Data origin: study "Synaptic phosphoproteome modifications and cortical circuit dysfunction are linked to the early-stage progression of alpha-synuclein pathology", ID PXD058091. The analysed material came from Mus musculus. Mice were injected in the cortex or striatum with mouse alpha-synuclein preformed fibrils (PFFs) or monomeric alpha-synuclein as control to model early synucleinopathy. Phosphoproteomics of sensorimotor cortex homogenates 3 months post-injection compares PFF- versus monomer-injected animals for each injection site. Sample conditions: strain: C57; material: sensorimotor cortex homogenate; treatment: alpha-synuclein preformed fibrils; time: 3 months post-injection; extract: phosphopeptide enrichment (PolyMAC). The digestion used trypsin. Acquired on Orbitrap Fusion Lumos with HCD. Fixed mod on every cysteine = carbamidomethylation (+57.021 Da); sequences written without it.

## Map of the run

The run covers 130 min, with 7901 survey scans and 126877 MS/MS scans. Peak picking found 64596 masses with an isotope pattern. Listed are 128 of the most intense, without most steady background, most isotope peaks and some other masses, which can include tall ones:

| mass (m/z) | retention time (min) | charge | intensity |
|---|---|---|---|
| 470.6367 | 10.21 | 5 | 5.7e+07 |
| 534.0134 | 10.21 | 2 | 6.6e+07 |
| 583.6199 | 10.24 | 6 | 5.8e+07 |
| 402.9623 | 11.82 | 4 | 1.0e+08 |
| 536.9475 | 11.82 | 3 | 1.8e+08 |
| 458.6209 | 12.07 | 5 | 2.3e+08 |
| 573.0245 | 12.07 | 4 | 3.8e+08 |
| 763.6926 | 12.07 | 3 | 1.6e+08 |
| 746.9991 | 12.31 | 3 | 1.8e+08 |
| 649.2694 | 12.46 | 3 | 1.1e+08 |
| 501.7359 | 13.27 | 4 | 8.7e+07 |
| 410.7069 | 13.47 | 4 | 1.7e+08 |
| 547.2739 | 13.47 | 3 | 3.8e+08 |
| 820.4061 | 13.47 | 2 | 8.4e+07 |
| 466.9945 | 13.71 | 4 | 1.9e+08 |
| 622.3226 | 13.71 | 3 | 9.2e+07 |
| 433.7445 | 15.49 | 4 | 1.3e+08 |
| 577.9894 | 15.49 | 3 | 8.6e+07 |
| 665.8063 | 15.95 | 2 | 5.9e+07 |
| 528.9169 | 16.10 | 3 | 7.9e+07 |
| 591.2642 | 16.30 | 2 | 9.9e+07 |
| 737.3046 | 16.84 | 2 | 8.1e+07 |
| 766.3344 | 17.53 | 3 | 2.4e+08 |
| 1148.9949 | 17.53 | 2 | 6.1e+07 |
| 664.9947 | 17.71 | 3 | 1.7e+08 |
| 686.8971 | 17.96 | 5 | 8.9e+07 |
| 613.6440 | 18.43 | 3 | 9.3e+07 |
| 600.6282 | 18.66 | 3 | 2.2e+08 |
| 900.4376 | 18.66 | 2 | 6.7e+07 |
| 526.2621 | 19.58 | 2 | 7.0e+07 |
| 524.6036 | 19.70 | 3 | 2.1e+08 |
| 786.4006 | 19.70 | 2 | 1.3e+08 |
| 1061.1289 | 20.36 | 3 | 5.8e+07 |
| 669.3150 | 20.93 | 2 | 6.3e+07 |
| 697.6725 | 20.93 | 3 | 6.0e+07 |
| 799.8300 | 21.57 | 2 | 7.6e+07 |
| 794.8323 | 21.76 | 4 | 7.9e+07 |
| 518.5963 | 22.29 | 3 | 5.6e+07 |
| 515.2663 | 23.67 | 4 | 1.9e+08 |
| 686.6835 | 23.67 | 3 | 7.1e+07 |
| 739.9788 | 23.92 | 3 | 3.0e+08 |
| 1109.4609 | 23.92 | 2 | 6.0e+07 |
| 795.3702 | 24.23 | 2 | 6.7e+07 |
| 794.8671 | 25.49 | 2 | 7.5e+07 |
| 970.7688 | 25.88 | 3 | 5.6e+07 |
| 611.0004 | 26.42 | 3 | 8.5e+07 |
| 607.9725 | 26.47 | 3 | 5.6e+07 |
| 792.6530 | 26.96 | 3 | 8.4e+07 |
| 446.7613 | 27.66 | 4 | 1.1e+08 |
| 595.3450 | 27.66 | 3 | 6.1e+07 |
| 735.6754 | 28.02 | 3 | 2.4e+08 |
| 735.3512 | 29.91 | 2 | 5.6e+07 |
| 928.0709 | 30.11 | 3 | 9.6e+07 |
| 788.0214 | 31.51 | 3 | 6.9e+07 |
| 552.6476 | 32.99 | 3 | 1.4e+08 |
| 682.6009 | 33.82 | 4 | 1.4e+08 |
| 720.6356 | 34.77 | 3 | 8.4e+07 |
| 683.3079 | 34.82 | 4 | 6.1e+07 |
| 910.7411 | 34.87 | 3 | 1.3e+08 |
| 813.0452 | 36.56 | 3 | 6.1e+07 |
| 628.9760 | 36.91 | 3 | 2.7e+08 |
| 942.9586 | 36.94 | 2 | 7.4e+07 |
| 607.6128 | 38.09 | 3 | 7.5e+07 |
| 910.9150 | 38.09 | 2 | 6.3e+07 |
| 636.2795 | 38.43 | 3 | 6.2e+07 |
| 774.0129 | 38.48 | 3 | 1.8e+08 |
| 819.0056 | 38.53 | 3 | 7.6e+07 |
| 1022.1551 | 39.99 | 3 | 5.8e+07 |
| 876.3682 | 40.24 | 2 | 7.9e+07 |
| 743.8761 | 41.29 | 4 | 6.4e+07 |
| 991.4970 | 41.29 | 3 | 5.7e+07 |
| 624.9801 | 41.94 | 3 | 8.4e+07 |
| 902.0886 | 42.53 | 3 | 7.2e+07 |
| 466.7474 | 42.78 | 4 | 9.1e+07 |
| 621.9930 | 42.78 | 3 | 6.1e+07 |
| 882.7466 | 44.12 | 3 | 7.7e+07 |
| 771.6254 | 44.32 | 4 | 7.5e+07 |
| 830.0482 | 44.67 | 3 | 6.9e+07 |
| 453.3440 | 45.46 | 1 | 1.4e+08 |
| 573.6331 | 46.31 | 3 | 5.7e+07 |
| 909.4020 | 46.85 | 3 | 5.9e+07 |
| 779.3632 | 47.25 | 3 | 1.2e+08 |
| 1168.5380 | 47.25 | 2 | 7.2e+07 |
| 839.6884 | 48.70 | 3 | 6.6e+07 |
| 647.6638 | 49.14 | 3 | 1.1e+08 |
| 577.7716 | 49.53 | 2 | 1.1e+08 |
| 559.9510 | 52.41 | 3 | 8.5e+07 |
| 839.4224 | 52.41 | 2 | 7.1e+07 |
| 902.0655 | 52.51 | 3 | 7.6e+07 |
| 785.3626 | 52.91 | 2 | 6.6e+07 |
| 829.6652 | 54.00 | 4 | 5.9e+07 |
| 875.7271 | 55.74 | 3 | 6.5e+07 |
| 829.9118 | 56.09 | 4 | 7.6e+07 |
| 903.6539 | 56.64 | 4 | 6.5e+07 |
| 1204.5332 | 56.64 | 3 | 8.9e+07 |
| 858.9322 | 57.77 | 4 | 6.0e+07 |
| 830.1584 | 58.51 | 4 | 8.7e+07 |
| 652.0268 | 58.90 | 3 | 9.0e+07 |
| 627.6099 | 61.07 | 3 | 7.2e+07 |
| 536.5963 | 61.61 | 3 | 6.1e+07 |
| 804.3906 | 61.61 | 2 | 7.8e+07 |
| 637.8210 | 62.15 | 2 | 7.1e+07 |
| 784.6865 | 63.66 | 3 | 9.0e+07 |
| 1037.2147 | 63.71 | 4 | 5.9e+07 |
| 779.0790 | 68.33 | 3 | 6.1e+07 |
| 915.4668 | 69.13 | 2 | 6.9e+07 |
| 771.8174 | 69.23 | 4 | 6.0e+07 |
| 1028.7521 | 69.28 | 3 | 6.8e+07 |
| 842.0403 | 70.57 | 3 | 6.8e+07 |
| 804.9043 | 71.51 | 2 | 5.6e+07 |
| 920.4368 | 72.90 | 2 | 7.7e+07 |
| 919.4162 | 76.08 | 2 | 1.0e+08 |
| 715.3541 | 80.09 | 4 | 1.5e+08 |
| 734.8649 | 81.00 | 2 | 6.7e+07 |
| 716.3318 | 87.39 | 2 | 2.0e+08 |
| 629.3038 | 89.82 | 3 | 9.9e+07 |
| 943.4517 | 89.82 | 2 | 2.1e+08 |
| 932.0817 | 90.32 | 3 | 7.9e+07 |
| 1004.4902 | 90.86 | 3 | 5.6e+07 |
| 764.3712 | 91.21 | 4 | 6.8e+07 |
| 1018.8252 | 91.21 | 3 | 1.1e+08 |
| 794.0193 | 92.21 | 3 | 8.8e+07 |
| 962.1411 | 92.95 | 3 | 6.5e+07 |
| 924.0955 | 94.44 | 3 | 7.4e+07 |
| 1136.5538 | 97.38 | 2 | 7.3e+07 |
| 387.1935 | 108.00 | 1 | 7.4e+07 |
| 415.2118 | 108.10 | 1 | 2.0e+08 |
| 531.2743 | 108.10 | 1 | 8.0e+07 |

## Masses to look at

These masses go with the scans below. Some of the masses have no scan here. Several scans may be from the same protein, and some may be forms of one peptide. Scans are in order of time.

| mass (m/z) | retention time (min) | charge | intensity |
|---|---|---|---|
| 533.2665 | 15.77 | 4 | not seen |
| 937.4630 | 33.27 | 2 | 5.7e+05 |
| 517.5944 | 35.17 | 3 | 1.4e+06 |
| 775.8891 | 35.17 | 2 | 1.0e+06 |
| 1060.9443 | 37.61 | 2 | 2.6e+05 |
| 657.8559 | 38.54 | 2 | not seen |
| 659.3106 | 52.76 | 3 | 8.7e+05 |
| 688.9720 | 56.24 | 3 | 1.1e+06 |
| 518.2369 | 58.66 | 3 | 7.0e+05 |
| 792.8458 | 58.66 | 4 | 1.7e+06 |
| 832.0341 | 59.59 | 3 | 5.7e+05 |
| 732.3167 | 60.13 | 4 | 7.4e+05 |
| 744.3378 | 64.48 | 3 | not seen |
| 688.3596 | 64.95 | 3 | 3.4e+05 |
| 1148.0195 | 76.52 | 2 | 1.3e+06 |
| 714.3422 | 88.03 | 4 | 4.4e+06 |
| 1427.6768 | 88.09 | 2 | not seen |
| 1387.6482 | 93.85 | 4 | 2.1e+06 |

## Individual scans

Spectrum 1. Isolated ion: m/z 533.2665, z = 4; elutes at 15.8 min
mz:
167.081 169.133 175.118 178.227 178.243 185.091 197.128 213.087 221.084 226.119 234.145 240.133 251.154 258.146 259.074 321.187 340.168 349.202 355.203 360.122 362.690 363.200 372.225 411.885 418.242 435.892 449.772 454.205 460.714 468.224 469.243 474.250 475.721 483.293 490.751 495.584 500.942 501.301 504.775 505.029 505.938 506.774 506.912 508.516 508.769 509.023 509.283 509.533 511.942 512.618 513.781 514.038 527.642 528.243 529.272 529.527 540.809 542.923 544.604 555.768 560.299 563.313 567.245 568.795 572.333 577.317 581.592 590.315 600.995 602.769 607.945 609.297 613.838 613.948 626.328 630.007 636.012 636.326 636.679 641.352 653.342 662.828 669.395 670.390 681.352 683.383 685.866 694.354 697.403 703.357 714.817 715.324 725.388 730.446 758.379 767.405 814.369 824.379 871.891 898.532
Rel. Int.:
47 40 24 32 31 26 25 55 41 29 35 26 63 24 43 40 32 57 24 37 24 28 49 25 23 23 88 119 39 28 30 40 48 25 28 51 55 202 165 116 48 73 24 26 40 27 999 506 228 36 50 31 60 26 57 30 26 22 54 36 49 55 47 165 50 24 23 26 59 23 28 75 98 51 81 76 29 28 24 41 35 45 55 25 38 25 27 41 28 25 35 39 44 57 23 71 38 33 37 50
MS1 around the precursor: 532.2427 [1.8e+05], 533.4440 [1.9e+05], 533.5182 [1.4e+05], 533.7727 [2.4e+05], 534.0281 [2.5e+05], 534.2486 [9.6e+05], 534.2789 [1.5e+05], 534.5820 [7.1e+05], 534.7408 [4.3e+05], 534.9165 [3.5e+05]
Candidate sequences:
1) AHHHGGYGSTQAEKPSLPQK: probable, 90%
Source protein: Rho GTPase-activating protein 32 (Arhgap32, Q811P8)
Explained peaks: y2-NH3 258.146 | y3-NH3 355.203 | y3 372.225 | y14^3 511.942 | y10^2 563.313 | b11^2 567.245 | y5 572.333 | b12^2 602.769 | y11^2 613.838 | y6 669.395 | y13^2 685.866 | y14-H2O^2 758.379 | y14^2 767.405 | b16-H2O^2 814.369

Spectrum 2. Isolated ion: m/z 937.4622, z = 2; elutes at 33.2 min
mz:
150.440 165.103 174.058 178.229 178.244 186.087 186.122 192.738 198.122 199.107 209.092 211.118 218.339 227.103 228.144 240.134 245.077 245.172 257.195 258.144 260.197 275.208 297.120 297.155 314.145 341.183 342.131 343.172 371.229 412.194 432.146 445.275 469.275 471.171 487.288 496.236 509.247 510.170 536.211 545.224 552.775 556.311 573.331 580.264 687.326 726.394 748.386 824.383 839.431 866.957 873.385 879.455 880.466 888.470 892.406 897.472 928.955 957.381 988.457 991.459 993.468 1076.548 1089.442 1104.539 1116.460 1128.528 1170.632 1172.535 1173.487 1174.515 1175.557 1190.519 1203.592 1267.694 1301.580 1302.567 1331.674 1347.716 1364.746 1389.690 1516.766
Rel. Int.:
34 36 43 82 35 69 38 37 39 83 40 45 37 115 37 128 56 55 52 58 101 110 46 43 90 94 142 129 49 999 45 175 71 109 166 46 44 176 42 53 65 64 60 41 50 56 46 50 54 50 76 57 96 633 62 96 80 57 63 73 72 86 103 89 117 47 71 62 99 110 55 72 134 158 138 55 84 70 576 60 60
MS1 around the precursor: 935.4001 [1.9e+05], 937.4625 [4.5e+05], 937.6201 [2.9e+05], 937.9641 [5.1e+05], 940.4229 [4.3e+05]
Candidate sequences:
1) ARDS[+79.9663]PPPSSNIVQGQIK: confident, 99%
Source protein: WD repeat-containing protein 7 (Wdr7, Q920I9)
Explained peaks: int QG 186.087 | b2-NH3 211.118 | b2 228.144 | y2 260.197 | int QGQ 314.145 | b3 343.172 | y3-NH3 371.229 | b4-H3PO4 412.194 | y4 445.275 | b10-H3PO4^2 496.236 | b5-H3PO4 509.247 | b4 510.170 | b10-H2O^2 536.211 | b10^2 545.224 | b11-H3PO4^2 552.775 | y5-NH3 556.311 | y5 573.331 | precursor-H3PO4^2 888.470 | precursor-NH3^2 928.955 | b9-H2O 957.381 | b10-H3PO4 991.459 | b10 1089.442 | b11-H3PO4 1104.539 | y11 1170.632 | b12-H3PO4 1203.592 | y12 1267.694 | b12 1301.580 | b13-H3PO4 1331.674 | y13-NH3 1347.716 | y13 1364.746 | b15-H3PO4 1516.766

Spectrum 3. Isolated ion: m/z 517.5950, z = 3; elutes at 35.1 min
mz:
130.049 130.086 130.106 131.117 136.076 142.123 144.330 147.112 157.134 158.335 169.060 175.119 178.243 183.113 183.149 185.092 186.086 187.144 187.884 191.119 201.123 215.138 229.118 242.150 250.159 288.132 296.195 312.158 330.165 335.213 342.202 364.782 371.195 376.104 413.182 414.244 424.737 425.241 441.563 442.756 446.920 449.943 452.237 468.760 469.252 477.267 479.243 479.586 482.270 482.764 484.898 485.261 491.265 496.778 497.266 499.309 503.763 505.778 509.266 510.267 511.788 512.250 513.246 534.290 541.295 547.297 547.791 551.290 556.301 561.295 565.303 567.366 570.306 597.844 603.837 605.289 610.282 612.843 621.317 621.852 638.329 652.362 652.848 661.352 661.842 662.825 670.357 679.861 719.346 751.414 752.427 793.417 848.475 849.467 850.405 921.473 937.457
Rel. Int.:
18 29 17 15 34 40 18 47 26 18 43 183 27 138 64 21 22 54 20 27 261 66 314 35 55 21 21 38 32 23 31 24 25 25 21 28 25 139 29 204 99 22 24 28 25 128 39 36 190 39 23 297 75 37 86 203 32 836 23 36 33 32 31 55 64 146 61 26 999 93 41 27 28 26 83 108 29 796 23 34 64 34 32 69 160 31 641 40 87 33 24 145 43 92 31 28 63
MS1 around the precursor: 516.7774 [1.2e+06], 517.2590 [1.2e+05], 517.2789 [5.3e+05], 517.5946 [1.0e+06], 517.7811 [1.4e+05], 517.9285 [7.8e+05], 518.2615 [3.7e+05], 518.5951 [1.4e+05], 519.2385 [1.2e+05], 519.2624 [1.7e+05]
Candidate sequences:
1) LDLTGS[+79.9663]GGTAVPARR: confident, 99%
Source protein: Heat shock 70 kDa protein 12A (Hspa12a, Q8K0U4)
Explained peaks: y1 175.119 | int LT-CO 187.144 | a2 201.123 | int LT 215.138 | b2 229.118 | y4^2 250.159 | int DLT-H2O 312.158 | int DLT 330.165 | y6^2 335.213 | b3 342.202 | y8^2 414.244 | b4-H2O 425.241 | y9^2 442.756 | y10-H3PO4^2 477.267 | y4 499.309 | y11-H3PO4^2 505.778 | y12-H3PO4^2 556.301 | y12^2 605.289 | y13-H3PO4^2 612.843 | y14-H3PO4^2 670.357 | y14^2 719.346

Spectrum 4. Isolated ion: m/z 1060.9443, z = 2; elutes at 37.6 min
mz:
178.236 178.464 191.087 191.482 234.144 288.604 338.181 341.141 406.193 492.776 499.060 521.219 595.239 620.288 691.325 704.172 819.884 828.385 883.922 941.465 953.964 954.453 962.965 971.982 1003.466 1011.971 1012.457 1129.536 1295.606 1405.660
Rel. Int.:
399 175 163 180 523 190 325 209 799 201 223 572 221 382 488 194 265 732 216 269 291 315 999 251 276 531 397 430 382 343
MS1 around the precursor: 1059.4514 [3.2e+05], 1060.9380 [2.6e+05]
Candidate sequences:
1) S[+79.9663]AKS[+79.9663]EESLTSLHAVDGDSK: possible, 50%
2) S[+79.9663]AKSEES[+79.9663]LTSLHAVDGDSK: unlikely, 20%
3) SAKS[+79.9663]EES[+79.9663]LTSLHAVDGDSK: unlikely, 15%
These differ only in where the modification sits.
Source protein: Rho GTPase-activating protein 32 (Arhgap32, Q811P8)
Explained peaks (best match): y2 234.144 | int SLH 338.181 | y4 406.193 | y5 521.219 | y6 620.288 | y7 691.325 | y8 828.385 | y9 941.465 | y11 1129.536

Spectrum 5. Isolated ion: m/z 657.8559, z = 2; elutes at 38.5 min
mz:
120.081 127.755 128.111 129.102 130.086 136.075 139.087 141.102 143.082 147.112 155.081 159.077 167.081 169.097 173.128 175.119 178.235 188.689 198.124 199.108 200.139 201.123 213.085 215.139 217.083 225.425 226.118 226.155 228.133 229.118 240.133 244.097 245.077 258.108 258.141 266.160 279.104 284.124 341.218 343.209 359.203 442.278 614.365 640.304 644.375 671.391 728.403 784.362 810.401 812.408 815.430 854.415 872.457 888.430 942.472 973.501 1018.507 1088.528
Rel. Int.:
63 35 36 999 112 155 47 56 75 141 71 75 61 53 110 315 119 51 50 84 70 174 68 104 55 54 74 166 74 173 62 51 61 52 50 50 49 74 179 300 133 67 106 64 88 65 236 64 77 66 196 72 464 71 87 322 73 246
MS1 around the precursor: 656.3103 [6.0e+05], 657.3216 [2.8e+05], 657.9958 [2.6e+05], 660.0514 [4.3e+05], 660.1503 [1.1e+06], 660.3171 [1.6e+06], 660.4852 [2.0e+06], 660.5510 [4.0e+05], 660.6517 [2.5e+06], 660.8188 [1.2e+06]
Candidate sequences:
1) LDLTGSGGTAVPAR: confident, 99%
Source protein: Heat shock 70 kDa protein 12A (Hspa12a, Q8K0U4)
Explained peaks: y1 175.119 | a2 201.123 | b2 229.118 | y3 343.209 | y4 442.278 | y6 614.365 | y7 671.391 | y8 728.403 | y9 815.430 | y10 872.457 | y11 973.501

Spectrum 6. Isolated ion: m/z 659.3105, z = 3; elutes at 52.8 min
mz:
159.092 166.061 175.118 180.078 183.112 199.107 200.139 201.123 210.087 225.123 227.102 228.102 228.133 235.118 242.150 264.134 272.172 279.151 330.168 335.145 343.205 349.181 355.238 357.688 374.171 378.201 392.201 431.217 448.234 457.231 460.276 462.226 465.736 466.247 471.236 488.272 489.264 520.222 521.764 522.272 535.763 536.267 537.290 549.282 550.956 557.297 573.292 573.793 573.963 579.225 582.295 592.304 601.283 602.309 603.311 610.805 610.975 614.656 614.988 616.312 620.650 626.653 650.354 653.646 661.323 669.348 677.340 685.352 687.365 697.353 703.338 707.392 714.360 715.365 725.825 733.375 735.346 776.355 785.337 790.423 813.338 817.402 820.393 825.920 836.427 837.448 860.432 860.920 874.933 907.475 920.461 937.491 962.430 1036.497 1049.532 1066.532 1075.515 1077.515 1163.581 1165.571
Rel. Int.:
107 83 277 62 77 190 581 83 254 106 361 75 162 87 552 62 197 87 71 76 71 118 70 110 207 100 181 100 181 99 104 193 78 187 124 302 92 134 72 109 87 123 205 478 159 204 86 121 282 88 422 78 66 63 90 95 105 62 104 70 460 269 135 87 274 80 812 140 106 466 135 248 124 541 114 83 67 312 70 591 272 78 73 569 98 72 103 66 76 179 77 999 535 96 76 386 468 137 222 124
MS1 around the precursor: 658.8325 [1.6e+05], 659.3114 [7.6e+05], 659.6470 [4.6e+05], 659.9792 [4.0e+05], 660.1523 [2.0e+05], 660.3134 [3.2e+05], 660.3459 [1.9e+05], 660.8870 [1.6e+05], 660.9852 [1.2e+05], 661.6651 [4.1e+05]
Candidate sequences:
1) ASS[+79.9663]PRPHPEFLQTLCR: probable, 85%
2) AS[+79.9663]SPRPHPEFLQTLCR: unlikely, 10%
These differ only in where the modification sits.
Source protein: Integrator complex assembly factor BRAT1 (Brat1, Q8C3R1)
Explained peaks (best match): y1 175.118 | b3-H3PO4 228.102 | y5-H2O^2 330.168 | y2 335.145 | int PEF 374.171 | y3 448.234 | b9-H3PO4^2 471.236 | int PRPH 488.272 | b9^2 520.222 | y4 549.282 | y13^3 550.956 | y9-H2O^2 573.292 | y9-NH3^2 573.793 | b5 579.225 | y9^2 582.295 | precursor-H3PO4^3 626.653 | precursor-NH3^3 653.646 | y5 677.340 | b7-H3PO4 715.365 | y6 790.423 | b7 813.338 | y13-NH3^2 817.402 | y13^2 825.920 | y14-H3PO4^2 860.432 | y7-NH3 920.461 | y7 937.491 | y8 1066.532 | y9 1163.581
Probably co-isolated: LQIWDTAGQER/2 at m/z 658.83, with b2 242.150 | y6 661.323 | y7 776.355 | y8 962.430 | y9 1075.515

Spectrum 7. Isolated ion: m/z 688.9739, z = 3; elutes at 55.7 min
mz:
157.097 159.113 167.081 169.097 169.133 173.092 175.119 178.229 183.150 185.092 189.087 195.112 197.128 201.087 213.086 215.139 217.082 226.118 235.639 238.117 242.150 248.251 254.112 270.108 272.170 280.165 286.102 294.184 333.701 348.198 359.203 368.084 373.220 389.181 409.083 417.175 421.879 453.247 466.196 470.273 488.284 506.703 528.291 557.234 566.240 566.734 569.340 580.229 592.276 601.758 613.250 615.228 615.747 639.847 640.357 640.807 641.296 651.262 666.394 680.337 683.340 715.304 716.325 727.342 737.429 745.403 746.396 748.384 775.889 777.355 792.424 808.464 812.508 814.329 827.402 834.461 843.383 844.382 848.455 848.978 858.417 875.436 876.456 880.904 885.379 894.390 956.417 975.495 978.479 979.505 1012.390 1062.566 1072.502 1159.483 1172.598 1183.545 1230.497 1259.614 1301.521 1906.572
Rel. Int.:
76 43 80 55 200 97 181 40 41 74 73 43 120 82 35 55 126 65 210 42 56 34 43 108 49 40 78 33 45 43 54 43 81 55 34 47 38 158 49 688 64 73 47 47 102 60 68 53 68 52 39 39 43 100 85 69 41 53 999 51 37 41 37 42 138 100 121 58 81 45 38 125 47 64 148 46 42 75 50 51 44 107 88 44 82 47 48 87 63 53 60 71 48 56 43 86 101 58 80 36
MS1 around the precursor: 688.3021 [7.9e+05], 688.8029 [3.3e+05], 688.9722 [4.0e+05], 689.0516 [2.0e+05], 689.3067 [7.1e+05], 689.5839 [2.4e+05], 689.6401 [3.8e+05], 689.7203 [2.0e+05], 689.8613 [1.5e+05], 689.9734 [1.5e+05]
Candidate sequences:
1) AES[+79.9663]FPGHSCGFAAPVPPTR: confident, 99%
Source protein: Rho GTPase-activating protein 32 (Arhgap32, Q811P8)
Explained peaks: int AP 169.097 | int PV-CO 169.133 | a2 173.092 | y1 175.119 | int PP 195.112 | int PV 197.128 | b2 201.087 | y4^2 235.639 | b3-H3PO4 270.108 | y6^2 333.701 | b3 368.084 | y3 373.220 | b4-H3PO4 417.175 | y4-NH3 453.247 | y4 470.273 | b10-H3PO4^2 506.703 | y5 569.340 | b11-H3PO4^2 580.229 | b12-H3PO4^2 615.747 | b13-H3PO4^2 651.262 | y6 666.394 | y7 737.429 | y15^2 775.889 | y8 808.464 | b10-H3PO4 1012.390 | y11 1172.598 | b12-H3PO4 1230.497 | y12 1259.614 | b13-H3PO4 1301.521

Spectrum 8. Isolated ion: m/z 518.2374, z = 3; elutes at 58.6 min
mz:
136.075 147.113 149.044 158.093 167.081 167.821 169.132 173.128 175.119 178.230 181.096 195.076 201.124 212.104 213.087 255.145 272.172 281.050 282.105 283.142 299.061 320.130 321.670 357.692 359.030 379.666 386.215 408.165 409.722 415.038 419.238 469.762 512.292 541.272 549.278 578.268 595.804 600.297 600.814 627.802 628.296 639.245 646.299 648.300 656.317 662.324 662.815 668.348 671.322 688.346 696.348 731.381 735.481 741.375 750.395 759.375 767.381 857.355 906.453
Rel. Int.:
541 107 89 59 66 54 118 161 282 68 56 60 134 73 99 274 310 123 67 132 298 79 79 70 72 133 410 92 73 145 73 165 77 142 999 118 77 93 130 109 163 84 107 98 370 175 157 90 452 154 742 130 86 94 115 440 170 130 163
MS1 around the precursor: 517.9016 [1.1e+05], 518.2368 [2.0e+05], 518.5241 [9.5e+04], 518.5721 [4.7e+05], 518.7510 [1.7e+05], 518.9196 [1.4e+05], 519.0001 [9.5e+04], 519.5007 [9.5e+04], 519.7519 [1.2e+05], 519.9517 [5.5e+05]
Candidate sequences:
1) LSS[+79.9663]RDFAFYNPR: confident, 98%
Source protein: Rho GTPase-activating protein 32 (Arhgap32, Q811P8)
Explained peaks: imm(Y) 136.075 | y1-NH3 158.093 | a2 173.128 | y1 175.119 | b2 201.124 | int NP 212.104 | y2-NH3 255.145 | y2 272.172 | b5^2 320.130 | y3 386.215 | b5-H3PO4 541.272 | y4 549.278 | y10-H3PO4^2 627.802 | b5 639.245 | y11-H3PO4^2 671.322 | b6-H3PO4 688.346 | y5 696.348 | b7-H3PO4 759.375 | y6 767.381 | b7 857.355 | b8-H3PO4 906.453

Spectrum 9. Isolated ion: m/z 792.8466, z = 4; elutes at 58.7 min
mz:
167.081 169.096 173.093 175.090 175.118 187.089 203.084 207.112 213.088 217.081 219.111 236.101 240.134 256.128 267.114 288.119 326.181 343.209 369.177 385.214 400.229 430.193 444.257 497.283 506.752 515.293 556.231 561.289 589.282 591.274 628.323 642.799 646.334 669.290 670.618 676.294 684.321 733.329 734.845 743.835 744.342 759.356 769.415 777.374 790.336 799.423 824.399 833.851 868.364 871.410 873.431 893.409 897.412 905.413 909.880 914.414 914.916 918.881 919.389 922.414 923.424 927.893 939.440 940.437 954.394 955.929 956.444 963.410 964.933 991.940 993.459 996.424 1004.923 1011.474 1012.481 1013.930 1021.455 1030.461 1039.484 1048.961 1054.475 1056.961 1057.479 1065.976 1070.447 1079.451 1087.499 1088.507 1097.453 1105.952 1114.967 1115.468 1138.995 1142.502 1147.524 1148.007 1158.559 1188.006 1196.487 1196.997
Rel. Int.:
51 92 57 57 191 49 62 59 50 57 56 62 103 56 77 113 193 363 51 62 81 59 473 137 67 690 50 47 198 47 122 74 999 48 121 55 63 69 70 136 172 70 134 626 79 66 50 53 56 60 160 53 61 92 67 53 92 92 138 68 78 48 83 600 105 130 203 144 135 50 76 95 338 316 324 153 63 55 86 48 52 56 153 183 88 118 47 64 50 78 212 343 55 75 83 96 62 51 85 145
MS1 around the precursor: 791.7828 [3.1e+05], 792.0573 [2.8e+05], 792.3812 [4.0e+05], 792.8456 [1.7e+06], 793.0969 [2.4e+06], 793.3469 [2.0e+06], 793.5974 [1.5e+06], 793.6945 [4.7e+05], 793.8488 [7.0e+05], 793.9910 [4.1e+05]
Candidate sequences:
1) DKAHHPLSGS[+79.9663]PEENSSTATMAYMMATPAR: likely, 65%
2) DKAHHPLS[+79.9663]GSPEENSSTATMAYMMATPAR: unlikely, 35%
These differ only in where the modification sits.
Source protein: Rho GTPase-activating protein 32 (Arhgap32, Q811P8)
Explained peaks (best match): int PA 169.096 | int TA 173.093 | int MA-CO 175.090 | y1 175.118 | int MA 203.084 | y3-NH3 326.181 | y3 343.209 | y4 444.257 | y5-H2O 497.283 | b10-H3PO4^2 506.752 | y5 515.293 | b15^3 556.231 | a5 561.289 | b5 589.282 | y6-H2O 628.323 | y6 646.334 | b19^3 676.294 | b13-H3PO4^2 684.321 | y7-H2O 759.356 | y7 777.374 | b14^2 790.336 | b7 799.423 | b15^2 833.851 | b16-H2O^2 868.364 | b18-H3PO4^2 914.414 | b18-H3PO4^2 M+1 914.916 | b17-H2O^2 918.881 | b17-H2O^2 M+1 919.389 | y8-H2O 922.414 | y8-NH3 923.424 | b17^2 927.893 | y8 940.437 | b18-H2O^2 954.394 | b18^2 963.410 | b19-H3PO4^2 964.933 | y9-H2O 993.459 | b19-H2O^2 1004.923 | y9 1011.474 | b10-H3PO4 1012.481 | b19^2 1013.930 | b20-H3PO4^2 1030.461 | b21-H3PO4^2 1065.976 | b20-H2O^2 1070.447 | b20^2 1079.451 | b21-H2O^2 1105.952 | b21^2 1114.967 | b21^2 M+1 1115.468 | y10 1142.502 | b22-H3PO4^2 1147.524 | b22^2 1196.487 | b22^2 M+1 1196.997

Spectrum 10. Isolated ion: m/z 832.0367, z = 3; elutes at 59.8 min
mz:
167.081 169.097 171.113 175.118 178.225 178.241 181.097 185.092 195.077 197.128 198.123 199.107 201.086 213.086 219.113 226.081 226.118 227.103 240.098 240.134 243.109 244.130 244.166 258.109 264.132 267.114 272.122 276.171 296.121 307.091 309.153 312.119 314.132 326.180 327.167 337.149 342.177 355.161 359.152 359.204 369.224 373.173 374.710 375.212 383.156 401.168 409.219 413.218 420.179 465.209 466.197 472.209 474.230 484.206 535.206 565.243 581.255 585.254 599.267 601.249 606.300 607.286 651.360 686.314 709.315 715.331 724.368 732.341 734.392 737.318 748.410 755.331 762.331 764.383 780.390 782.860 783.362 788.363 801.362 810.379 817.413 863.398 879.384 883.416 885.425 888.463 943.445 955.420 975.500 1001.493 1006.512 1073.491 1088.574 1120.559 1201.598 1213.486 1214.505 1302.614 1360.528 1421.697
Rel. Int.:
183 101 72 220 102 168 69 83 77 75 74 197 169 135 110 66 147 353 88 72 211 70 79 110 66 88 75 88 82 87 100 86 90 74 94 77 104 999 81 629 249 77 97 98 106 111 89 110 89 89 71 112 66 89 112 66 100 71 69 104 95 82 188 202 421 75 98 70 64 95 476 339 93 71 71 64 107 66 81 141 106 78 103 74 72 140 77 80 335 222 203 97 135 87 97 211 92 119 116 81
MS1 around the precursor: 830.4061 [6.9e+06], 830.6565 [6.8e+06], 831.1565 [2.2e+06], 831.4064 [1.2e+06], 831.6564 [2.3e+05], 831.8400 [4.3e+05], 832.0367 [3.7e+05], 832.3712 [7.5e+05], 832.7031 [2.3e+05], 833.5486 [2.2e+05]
Candidate sequences:
1) TSPDTTFAEPTCLSAS[+79.9663]PPNAPPR: probable, 90%
Source protein: Rho GTPase-activating protein 10 (Arhgap10, Q6Y5D8)
Explained peaks: y1 175.118 | y6^2 326.180 | y3 369.224 | a4 373.173 | y7^2 374.710 | b4-H2O 383.156 | b4 401.168 | y8-H3PO4^2 409.219 | b5-H2O 484.206 | b6-H2O 585.254 | y6 651.360 | y7 748.410 | y9-H3PO4 888.463 | y10-H3PO4 975.500 | y10 1073.491 | y11-H3PO4 1088.574

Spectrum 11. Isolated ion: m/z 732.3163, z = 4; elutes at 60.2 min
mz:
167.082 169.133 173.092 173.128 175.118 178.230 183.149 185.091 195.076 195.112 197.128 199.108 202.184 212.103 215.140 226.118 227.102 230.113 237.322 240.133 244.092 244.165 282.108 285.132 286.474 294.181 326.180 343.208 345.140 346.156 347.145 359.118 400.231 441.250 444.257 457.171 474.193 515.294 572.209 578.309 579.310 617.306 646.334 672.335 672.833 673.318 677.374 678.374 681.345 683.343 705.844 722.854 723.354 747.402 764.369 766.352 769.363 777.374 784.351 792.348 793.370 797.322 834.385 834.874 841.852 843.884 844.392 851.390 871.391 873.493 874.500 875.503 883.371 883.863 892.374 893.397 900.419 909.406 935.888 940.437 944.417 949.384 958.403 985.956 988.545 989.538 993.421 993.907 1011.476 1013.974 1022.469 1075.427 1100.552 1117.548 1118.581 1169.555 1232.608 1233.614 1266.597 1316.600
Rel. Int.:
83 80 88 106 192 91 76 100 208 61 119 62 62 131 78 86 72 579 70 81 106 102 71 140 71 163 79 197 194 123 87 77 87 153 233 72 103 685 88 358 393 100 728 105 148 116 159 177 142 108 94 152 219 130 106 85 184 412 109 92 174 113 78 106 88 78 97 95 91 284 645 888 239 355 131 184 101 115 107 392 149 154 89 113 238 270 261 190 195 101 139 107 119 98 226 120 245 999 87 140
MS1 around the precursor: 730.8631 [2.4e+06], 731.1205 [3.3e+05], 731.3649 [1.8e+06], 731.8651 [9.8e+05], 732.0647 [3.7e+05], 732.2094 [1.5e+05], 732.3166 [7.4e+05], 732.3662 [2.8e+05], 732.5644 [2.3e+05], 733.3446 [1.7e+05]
Candidate sequences:
1) AHHPLSGS[+79.9663]PEENSSTATMAYMMATPAR picked at isotope +1: likely, 65%
2) AHHPLS[+79.9663]GSPEENSSTATMAYMMATPAR picked at isotope +1: unlikely, 15%
These differ only in where the modification sits.
Source protein: Rho GTPase-activating protein 32 (Arhgap32, Q811P8)
Explained peaks (best match): y1 175.118 | y3-NH3 326.180 | y3 343.208 | y4 444.257 | y5 515.294 | y6 646.334 | b8-H3PO4 769.363 | y7 777.374 | b15-H2O^2 797.322 | b16^2 841.852 | b17-H2O^2 883.371 | b17-NH3^2 883.863 | b17^2 892.374 | y8 940.437 | b19-H3PO4^2 944.417 | b18-NH3^2 949.384 | b19^2 993.421 | y9 1011.476 | b10-H2O 1075.427

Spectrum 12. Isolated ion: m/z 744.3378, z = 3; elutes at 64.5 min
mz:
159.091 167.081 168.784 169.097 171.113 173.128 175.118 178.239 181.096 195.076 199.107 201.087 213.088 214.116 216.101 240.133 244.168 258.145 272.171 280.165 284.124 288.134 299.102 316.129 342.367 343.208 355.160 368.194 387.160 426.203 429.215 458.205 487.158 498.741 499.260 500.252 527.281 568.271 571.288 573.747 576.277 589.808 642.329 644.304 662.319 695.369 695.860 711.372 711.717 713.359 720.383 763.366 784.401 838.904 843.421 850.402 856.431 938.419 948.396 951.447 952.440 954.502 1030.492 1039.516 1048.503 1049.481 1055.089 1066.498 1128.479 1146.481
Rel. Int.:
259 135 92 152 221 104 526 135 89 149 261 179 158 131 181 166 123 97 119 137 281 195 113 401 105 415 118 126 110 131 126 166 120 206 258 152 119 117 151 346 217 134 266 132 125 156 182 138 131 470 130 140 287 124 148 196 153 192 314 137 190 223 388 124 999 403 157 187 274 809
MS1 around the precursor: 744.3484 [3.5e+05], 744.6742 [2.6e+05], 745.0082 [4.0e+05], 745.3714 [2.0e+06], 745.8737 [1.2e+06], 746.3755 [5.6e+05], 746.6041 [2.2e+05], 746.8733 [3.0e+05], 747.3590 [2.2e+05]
Candidate sequences:
1) WEIAAAAAETAPTSTYSS[+79.9663]PAR: likely, 80%
2) WEIAAAAAETAPTSTYS[+79.9663]SPAR: unlikely, 15%
These differ only in where the modification sits.
Source protein: a variant or close relative of Heat shock 70 kDa protein 12A (Hspa12a, Q8K0U4)
Explained peaks (best match): imm(W) 159.091 | int AP 169.097 | int PT-CO 171.113 | y1 175.118 | int PT-H2O 181.096 | int PT 199.107 | int AE 201.087 | a2 288.134 | b2 316.129 | y3 343.208 | b3 429.215 | y5-H3PO4 499.260 | b4 500.252 | b5 571.288 | y10^2 573.747 | b6 642.329 | y6-H3PO4 662.319 | b7 713.359 | y7-H3PO4 763.366 | b8 784.401 | y8-H3PO4 850.402 | y8 948.396 | y9-H3PO4 951.447 | y10-H3PO4 1048.503 | y10-H2O 1128.479 | y10 1146.481

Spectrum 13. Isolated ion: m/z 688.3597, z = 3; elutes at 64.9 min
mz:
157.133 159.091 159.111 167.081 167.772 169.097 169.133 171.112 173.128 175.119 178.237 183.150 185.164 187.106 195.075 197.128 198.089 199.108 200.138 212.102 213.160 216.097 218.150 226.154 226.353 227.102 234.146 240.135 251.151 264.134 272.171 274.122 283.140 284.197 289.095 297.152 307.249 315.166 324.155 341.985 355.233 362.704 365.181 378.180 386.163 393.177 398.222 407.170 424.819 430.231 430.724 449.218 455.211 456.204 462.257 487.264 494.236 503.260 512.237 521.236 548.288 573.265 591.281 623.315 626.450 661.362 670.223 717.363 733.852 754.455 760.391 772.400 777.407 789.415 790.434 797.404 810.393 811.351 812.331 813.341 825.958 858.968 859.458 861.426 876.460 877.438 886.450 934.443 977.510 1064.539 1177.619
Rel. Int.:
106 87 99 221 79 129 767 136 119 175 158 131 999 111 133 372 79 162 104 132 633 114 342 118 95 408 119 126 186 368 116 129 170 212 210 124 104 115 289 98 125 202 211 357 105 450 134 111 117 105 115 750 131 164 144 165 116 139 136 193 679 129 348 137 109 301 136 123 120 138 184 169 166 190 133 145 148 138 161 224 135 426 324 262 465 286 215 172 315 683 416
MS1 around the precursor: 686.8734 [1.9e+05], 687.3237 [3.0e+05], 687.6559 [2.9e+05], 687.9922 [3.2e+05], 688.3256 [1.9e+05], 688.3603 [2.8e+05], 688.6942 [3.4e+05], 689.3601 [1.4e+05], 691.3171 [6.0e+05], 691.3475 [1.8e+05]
Candidate sequences:
1) VIAAATQCALSTSQLVACAK: confident, 99%
Source protein: Talin-2 (Tln2, Q71LX4)
Explained peaks: a2 185.164 | y2-H2O 200.138 | b2 213.160 | y2 218.150 | b3 284.197 | int AAAT 315.166 | b4 355.233 | y3 378.180 | int TSQL 430.231 | y4 449.218 | y5 548.288 | y6 661.362 | y7-NH3 772.400 | b8-H2O 797.404 | y15-H2O^2 810.393 | y8 876.460 | b9 886.450 | y9 977.510 | y10 1064.539 | y11 1177.619

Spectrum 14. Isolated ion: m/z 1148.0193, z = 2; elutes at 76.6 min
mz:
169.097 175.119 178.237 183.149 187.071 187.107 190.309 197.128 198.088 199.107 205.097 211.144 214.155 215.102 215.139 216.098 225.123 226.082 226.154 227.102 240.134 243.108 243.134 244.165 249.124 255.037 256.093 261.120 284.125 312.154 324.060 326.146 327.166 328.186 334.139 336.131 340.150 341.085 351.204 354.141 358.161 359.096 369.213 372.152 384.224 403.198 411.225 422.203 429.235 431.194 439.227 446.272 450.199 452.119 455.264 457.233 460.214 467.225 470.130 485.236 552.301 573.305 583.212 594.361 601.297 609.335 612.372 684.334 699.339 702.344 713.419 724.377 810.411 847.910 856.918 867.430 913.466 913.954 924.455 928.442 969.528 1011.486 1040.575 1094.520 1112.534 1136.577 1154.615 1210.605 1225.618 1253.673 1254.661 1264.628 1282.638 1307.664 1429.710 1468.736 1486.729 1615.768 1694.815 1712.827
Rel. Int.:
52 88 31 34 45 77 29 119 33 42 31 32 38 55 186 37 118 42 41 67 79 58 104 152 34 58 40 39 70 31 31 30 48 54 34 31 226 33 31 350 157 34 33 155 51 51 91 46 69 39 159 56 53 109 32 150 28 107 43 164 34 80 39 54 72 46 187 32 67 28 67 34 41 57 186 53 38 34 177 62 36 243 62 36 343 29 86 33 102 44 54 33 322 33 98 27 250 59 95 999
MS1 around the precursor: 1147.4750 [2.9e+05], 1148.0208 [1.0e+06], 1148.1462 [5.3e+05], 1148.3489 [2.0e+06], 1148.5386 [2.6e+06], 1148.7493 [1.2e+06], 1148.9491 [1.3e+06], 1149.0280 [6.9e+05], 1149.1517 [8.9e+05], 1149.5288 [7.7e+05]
Candidate sequences:
1) SS[+79.9663]SQIPEGFGLTSGGSNYSLAR: possible, 55%
2) S[+79.9663]SSQIPEGFGLTSGGSNYSLAR: unlikely, 35%
3) SSS[+79.9663]QIPEGFGLTSGGSNYSLAR: unlikely, 10%
These differ only in where the modification sits.
Source protein: WD repeat-containing protein 7 (Wdr7, Q920I9)
Explained peaks (best match): y1 175.119 | int IP-CO 183.149 | int EG 187.071 | int LT-H2O 197.128 | int SQ-H2O 198.088 | int PE-CO 199.107 | int GF 205.097 | int IP 211.144 | int LT 215.139 | int SQ 216.098 | int PE 227.102 | b2 255.037 | int PEG 284.125 | b3-H2O 324.060 | int EGF 334.139 | b4-H3PO4 372.152 | int PEGF 431.194 | y4 446.272 | b4-H2O 452.119 | b4 470.130 | b5-H3PO4 485.236 | b5 583.212 | int PEGFGL 601.297 | y5 609.335 | y7 810.411 | y17-H2O^2 847.910 | y17^2 856.918 | y8 867.430 | y18^2 913.466 | y9 924.455 | y10 1011.486 | y11-H2O 1094.520 | y11 1112.534 | y12 1225.618 | y13-H2O 1264.628 | y13 1282.638 | y14 1429.710 | y15 1486.729 | y16 1615.768 | y17-H2O 1694.815 | y17 1712.827

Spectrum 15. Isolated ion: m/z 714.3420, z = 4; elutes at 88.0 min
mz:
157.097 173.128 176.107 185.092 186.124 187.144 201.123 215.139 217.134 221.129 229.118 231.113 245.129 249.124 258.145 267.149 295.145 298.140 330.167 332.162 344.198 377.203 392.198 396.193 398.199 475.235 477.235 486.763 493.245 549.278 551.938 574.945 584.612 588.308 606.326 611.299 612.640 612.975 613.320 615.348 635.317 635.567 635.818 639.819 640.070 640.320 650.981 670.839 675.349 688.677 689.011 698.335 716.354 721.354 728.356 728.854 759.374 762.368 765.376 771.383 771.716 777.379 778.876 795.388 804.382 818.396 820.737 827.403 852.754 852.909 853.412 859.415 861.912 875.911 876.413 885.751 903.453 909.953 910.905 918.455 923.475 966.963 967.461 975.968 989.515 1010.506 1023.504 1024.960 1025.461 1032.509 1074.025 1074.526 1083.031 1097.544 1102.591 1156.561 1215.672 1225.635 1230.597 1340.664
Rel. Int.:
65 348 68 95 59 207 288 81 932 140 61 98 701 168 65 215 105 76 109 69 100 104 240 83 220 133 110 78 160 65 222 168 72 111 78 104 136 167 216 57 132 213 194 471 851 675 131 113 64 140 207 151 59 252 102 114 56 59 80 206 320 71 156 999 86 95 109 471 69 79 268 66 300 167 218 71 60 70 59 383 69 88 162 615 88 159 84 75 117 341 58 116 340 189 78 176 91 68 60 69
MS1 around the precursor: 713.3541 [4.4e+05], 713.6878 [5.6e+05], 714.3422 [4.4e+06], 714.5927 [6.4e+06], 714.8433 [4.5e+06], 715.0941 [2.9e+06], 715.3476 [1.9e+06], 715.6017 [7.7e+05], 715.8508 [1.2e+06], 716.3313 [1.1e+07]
Candidate sequences:
1) LSPFFTLDLS[+79.9663]PTDDKSSKPSSFTEK: confident, 99%
Source protein: Rho GTPase-activating protein 32 (Arhgap32, Q811P8)
Explained peaks: a2 173.128 | b2 201.123 | y2-H2O 258.145 | int TLD 330.167 | int SPF 332.162 | y3 377.203 | int PFF 392.198 | int FFT 396.193 | y7^2 398.199 | int FTLD 477.235 | int PFFT 493.245 | y10^2 549.278 | y15^3 551.938 | int PFFTL 606.326 | y5 611.299 | y11^2 613.320 | y12^2 670.839 | b6-H2O 675.349 | y6 698.335 | int PFFTLD 721.354 | y13^2 728.356 | y13^2 M+1 728.854 | y7-H2O 777.379 | y14^2 778.876 | y7 795.388 | y15-H2O^2 818.396 | y15^2 827.403 | y16-H3PO4^2 861.912 | b8-H2O 903.453 | y16^2 910.905 | y17-H3PO4^2 918.455 | y8 923.475 | y18-H3PO4^2 975.968 | y9 1010.506 | y18^2 1024.960 | y18^2 M+1 1025.461 | y19-H3PO4^2 1032.509 | y20-H3PO4^2 1083.031 | y10 1097.544 | y21-H3PO4^2 1156.561 | y11 1225.635 | y12 1340.664

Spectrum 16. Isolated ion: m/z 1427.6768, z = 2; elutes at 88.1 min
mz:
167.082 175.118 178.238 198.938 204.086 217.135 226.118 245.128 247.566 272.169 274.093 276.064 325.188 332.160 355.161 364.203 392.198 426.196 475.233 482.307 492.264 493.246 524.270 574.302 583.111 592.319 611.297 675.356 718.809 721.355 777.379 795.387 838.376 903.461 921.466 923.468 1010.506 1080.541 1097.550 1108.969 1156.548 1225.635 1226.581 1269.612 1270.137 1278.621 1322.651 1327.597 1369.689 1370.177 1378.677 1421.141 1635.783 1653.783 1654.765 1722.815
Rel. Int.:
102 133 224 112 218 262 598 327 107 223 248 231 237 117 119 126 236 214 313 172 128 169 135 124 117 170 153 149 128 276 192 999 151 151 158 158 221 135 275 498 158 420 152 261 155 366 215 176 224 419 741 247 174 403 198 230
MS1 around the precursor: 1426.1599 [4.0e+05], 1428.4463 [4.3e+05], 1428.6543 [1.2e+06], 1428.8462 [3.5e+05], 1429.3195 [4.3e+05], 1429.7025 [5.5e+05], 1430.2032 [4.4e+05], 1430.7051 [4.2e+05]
The same neutral mass as scan 15, at another charge and at about the same time. Recurring here: that scan's y5, y7, y8, y9, y10 and y11.
Candidate sequences:
1) LSPFFTLDLS[+79.9663]PTDDKSSKPSSFTEK: confident, 98%
Source protein: Rho GTPase-activating protein 32 (Arhgap32, Q811P8)
Explained peaks: int PF 245.128 | int SPF 332.160 | y4 524.270 | b5-H2O 574.302 | b5 592.319 | y5 611.297 | b6-H2O 675.356 | int PFFTLD 721.355 | y7-H2O 777.379 | y7 795.387 | b8-H2O 903.461 | b8 921.466 | y8 923.468 | y9 1010.506 | y10-NH3 1080.541 | y10 1097.550 | y21-H3PO4^2 1156.548 | y11 1225.635 | y23-H3PO4^2 1278.621 | y12-H2O 1322.651 | y23^2 1327.597 | precursor-H3PO4^2 1378.677 | y15-H2O 1635.783 | y15 1653.783 | y16-H3PO4 1722.815

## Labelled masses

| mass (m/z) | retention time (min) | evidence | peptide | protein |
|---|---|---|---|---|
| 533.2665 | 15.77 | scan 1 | AHHHGGYGSTQAEKPSLPQK | Arhgap32 |
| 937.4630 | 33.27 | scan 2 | ARDS[+79.9663]PPPSSNIVQGQIK | Wdr7 |
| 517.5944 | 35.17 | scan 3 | LDLTGS[+79.9663]GGTAVPARR | Hspa12a |
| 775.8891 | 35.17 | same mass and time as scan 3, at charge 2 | LDLTGS[+79.9663]GGTAVPARR | Hspa12a |
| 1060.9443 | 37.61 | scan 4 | S[+79.9663]AKS[+79.9663]EESLTSLHAVDGDSK (site uncertain) | Arhgap32 |
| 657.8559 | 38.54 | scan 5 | LDLTGSGGTAVPAR | Hspa12a |
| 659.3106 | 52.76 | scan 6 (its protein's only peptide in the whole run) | ASS[+79.9663]PRPHPEFLQTLCR (site uncertain) | Brat1 (rests on one peptide) |
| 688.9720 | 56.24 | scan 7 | AES[+79.9663]FPGHSCGFAAPVPPTR | Arhgap32 |
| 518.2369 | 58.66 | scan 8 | LSS[+79.9663]RDFAFYNPR | Arhgap32 |
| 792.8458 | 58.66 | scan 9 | DKAHHPLSGS[+79.9663]PEENSSTATMAYMMATPAR (site uncertain) | Arhgap32 |
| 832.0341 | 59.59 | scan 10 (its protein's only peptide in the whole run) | TSPDTTFAEPTCLSAS[+79.9663]PPNAPPR | Arhgap10 (rests on one peptide) |
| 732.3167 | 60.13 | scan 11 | AHHPLSGS[+79.9663]PEENSSTATMAYMMATPAR picked at isotope +1 (site uncertain) | Arhgap32 |
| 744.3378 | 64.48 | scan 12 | WEIAAAAAETAPTSTYSS[+79.9663]PAR (site uncertain) | a variant or close relative of Hspa12a |
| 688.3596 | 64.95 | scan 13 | VIAAATQCALSTSQLVACAK | Tln2 |
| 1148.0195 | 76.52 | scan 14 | SS[+79.9663]SQIPEGFGLTSGGSNYSLAR (site uncertain) | Wdr7 |
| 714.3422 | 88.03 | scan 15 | LSPFFTLDLS[+79.9663]PTDDKSSKPSSFTEK | Arhgap32 |
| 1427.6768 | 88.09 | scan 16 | LSPFFTLDLS[+79.9663]PTDDKSSKPSSFTEK | Arhgap32 |
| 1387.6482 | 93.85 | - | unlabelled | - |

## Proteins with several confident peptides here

- Scans 1, 4, 7, 8, 9, 11, 15 and 16: 7 peptides of Rho GTPase-activating protein 32 (Arhgap32, Q811P8). These scans cover residues 703-721, 862-886, 1246-1274, 1403-1421, 1687-1698 and 1842-1861 of its 2089 residues.
- Scans 2 and 14: 2 peptides of WD repeat-containing protein 7 (Wdr7, Q920I9). These scans cover residues 932-948 and 1151-1172 of its 1489 residues.
- Scans 3, 5 and 12: 3 peptides of Heat shock 70 kDa protein 12A (Hspa12a, Q8K0U4) or of its close relatives.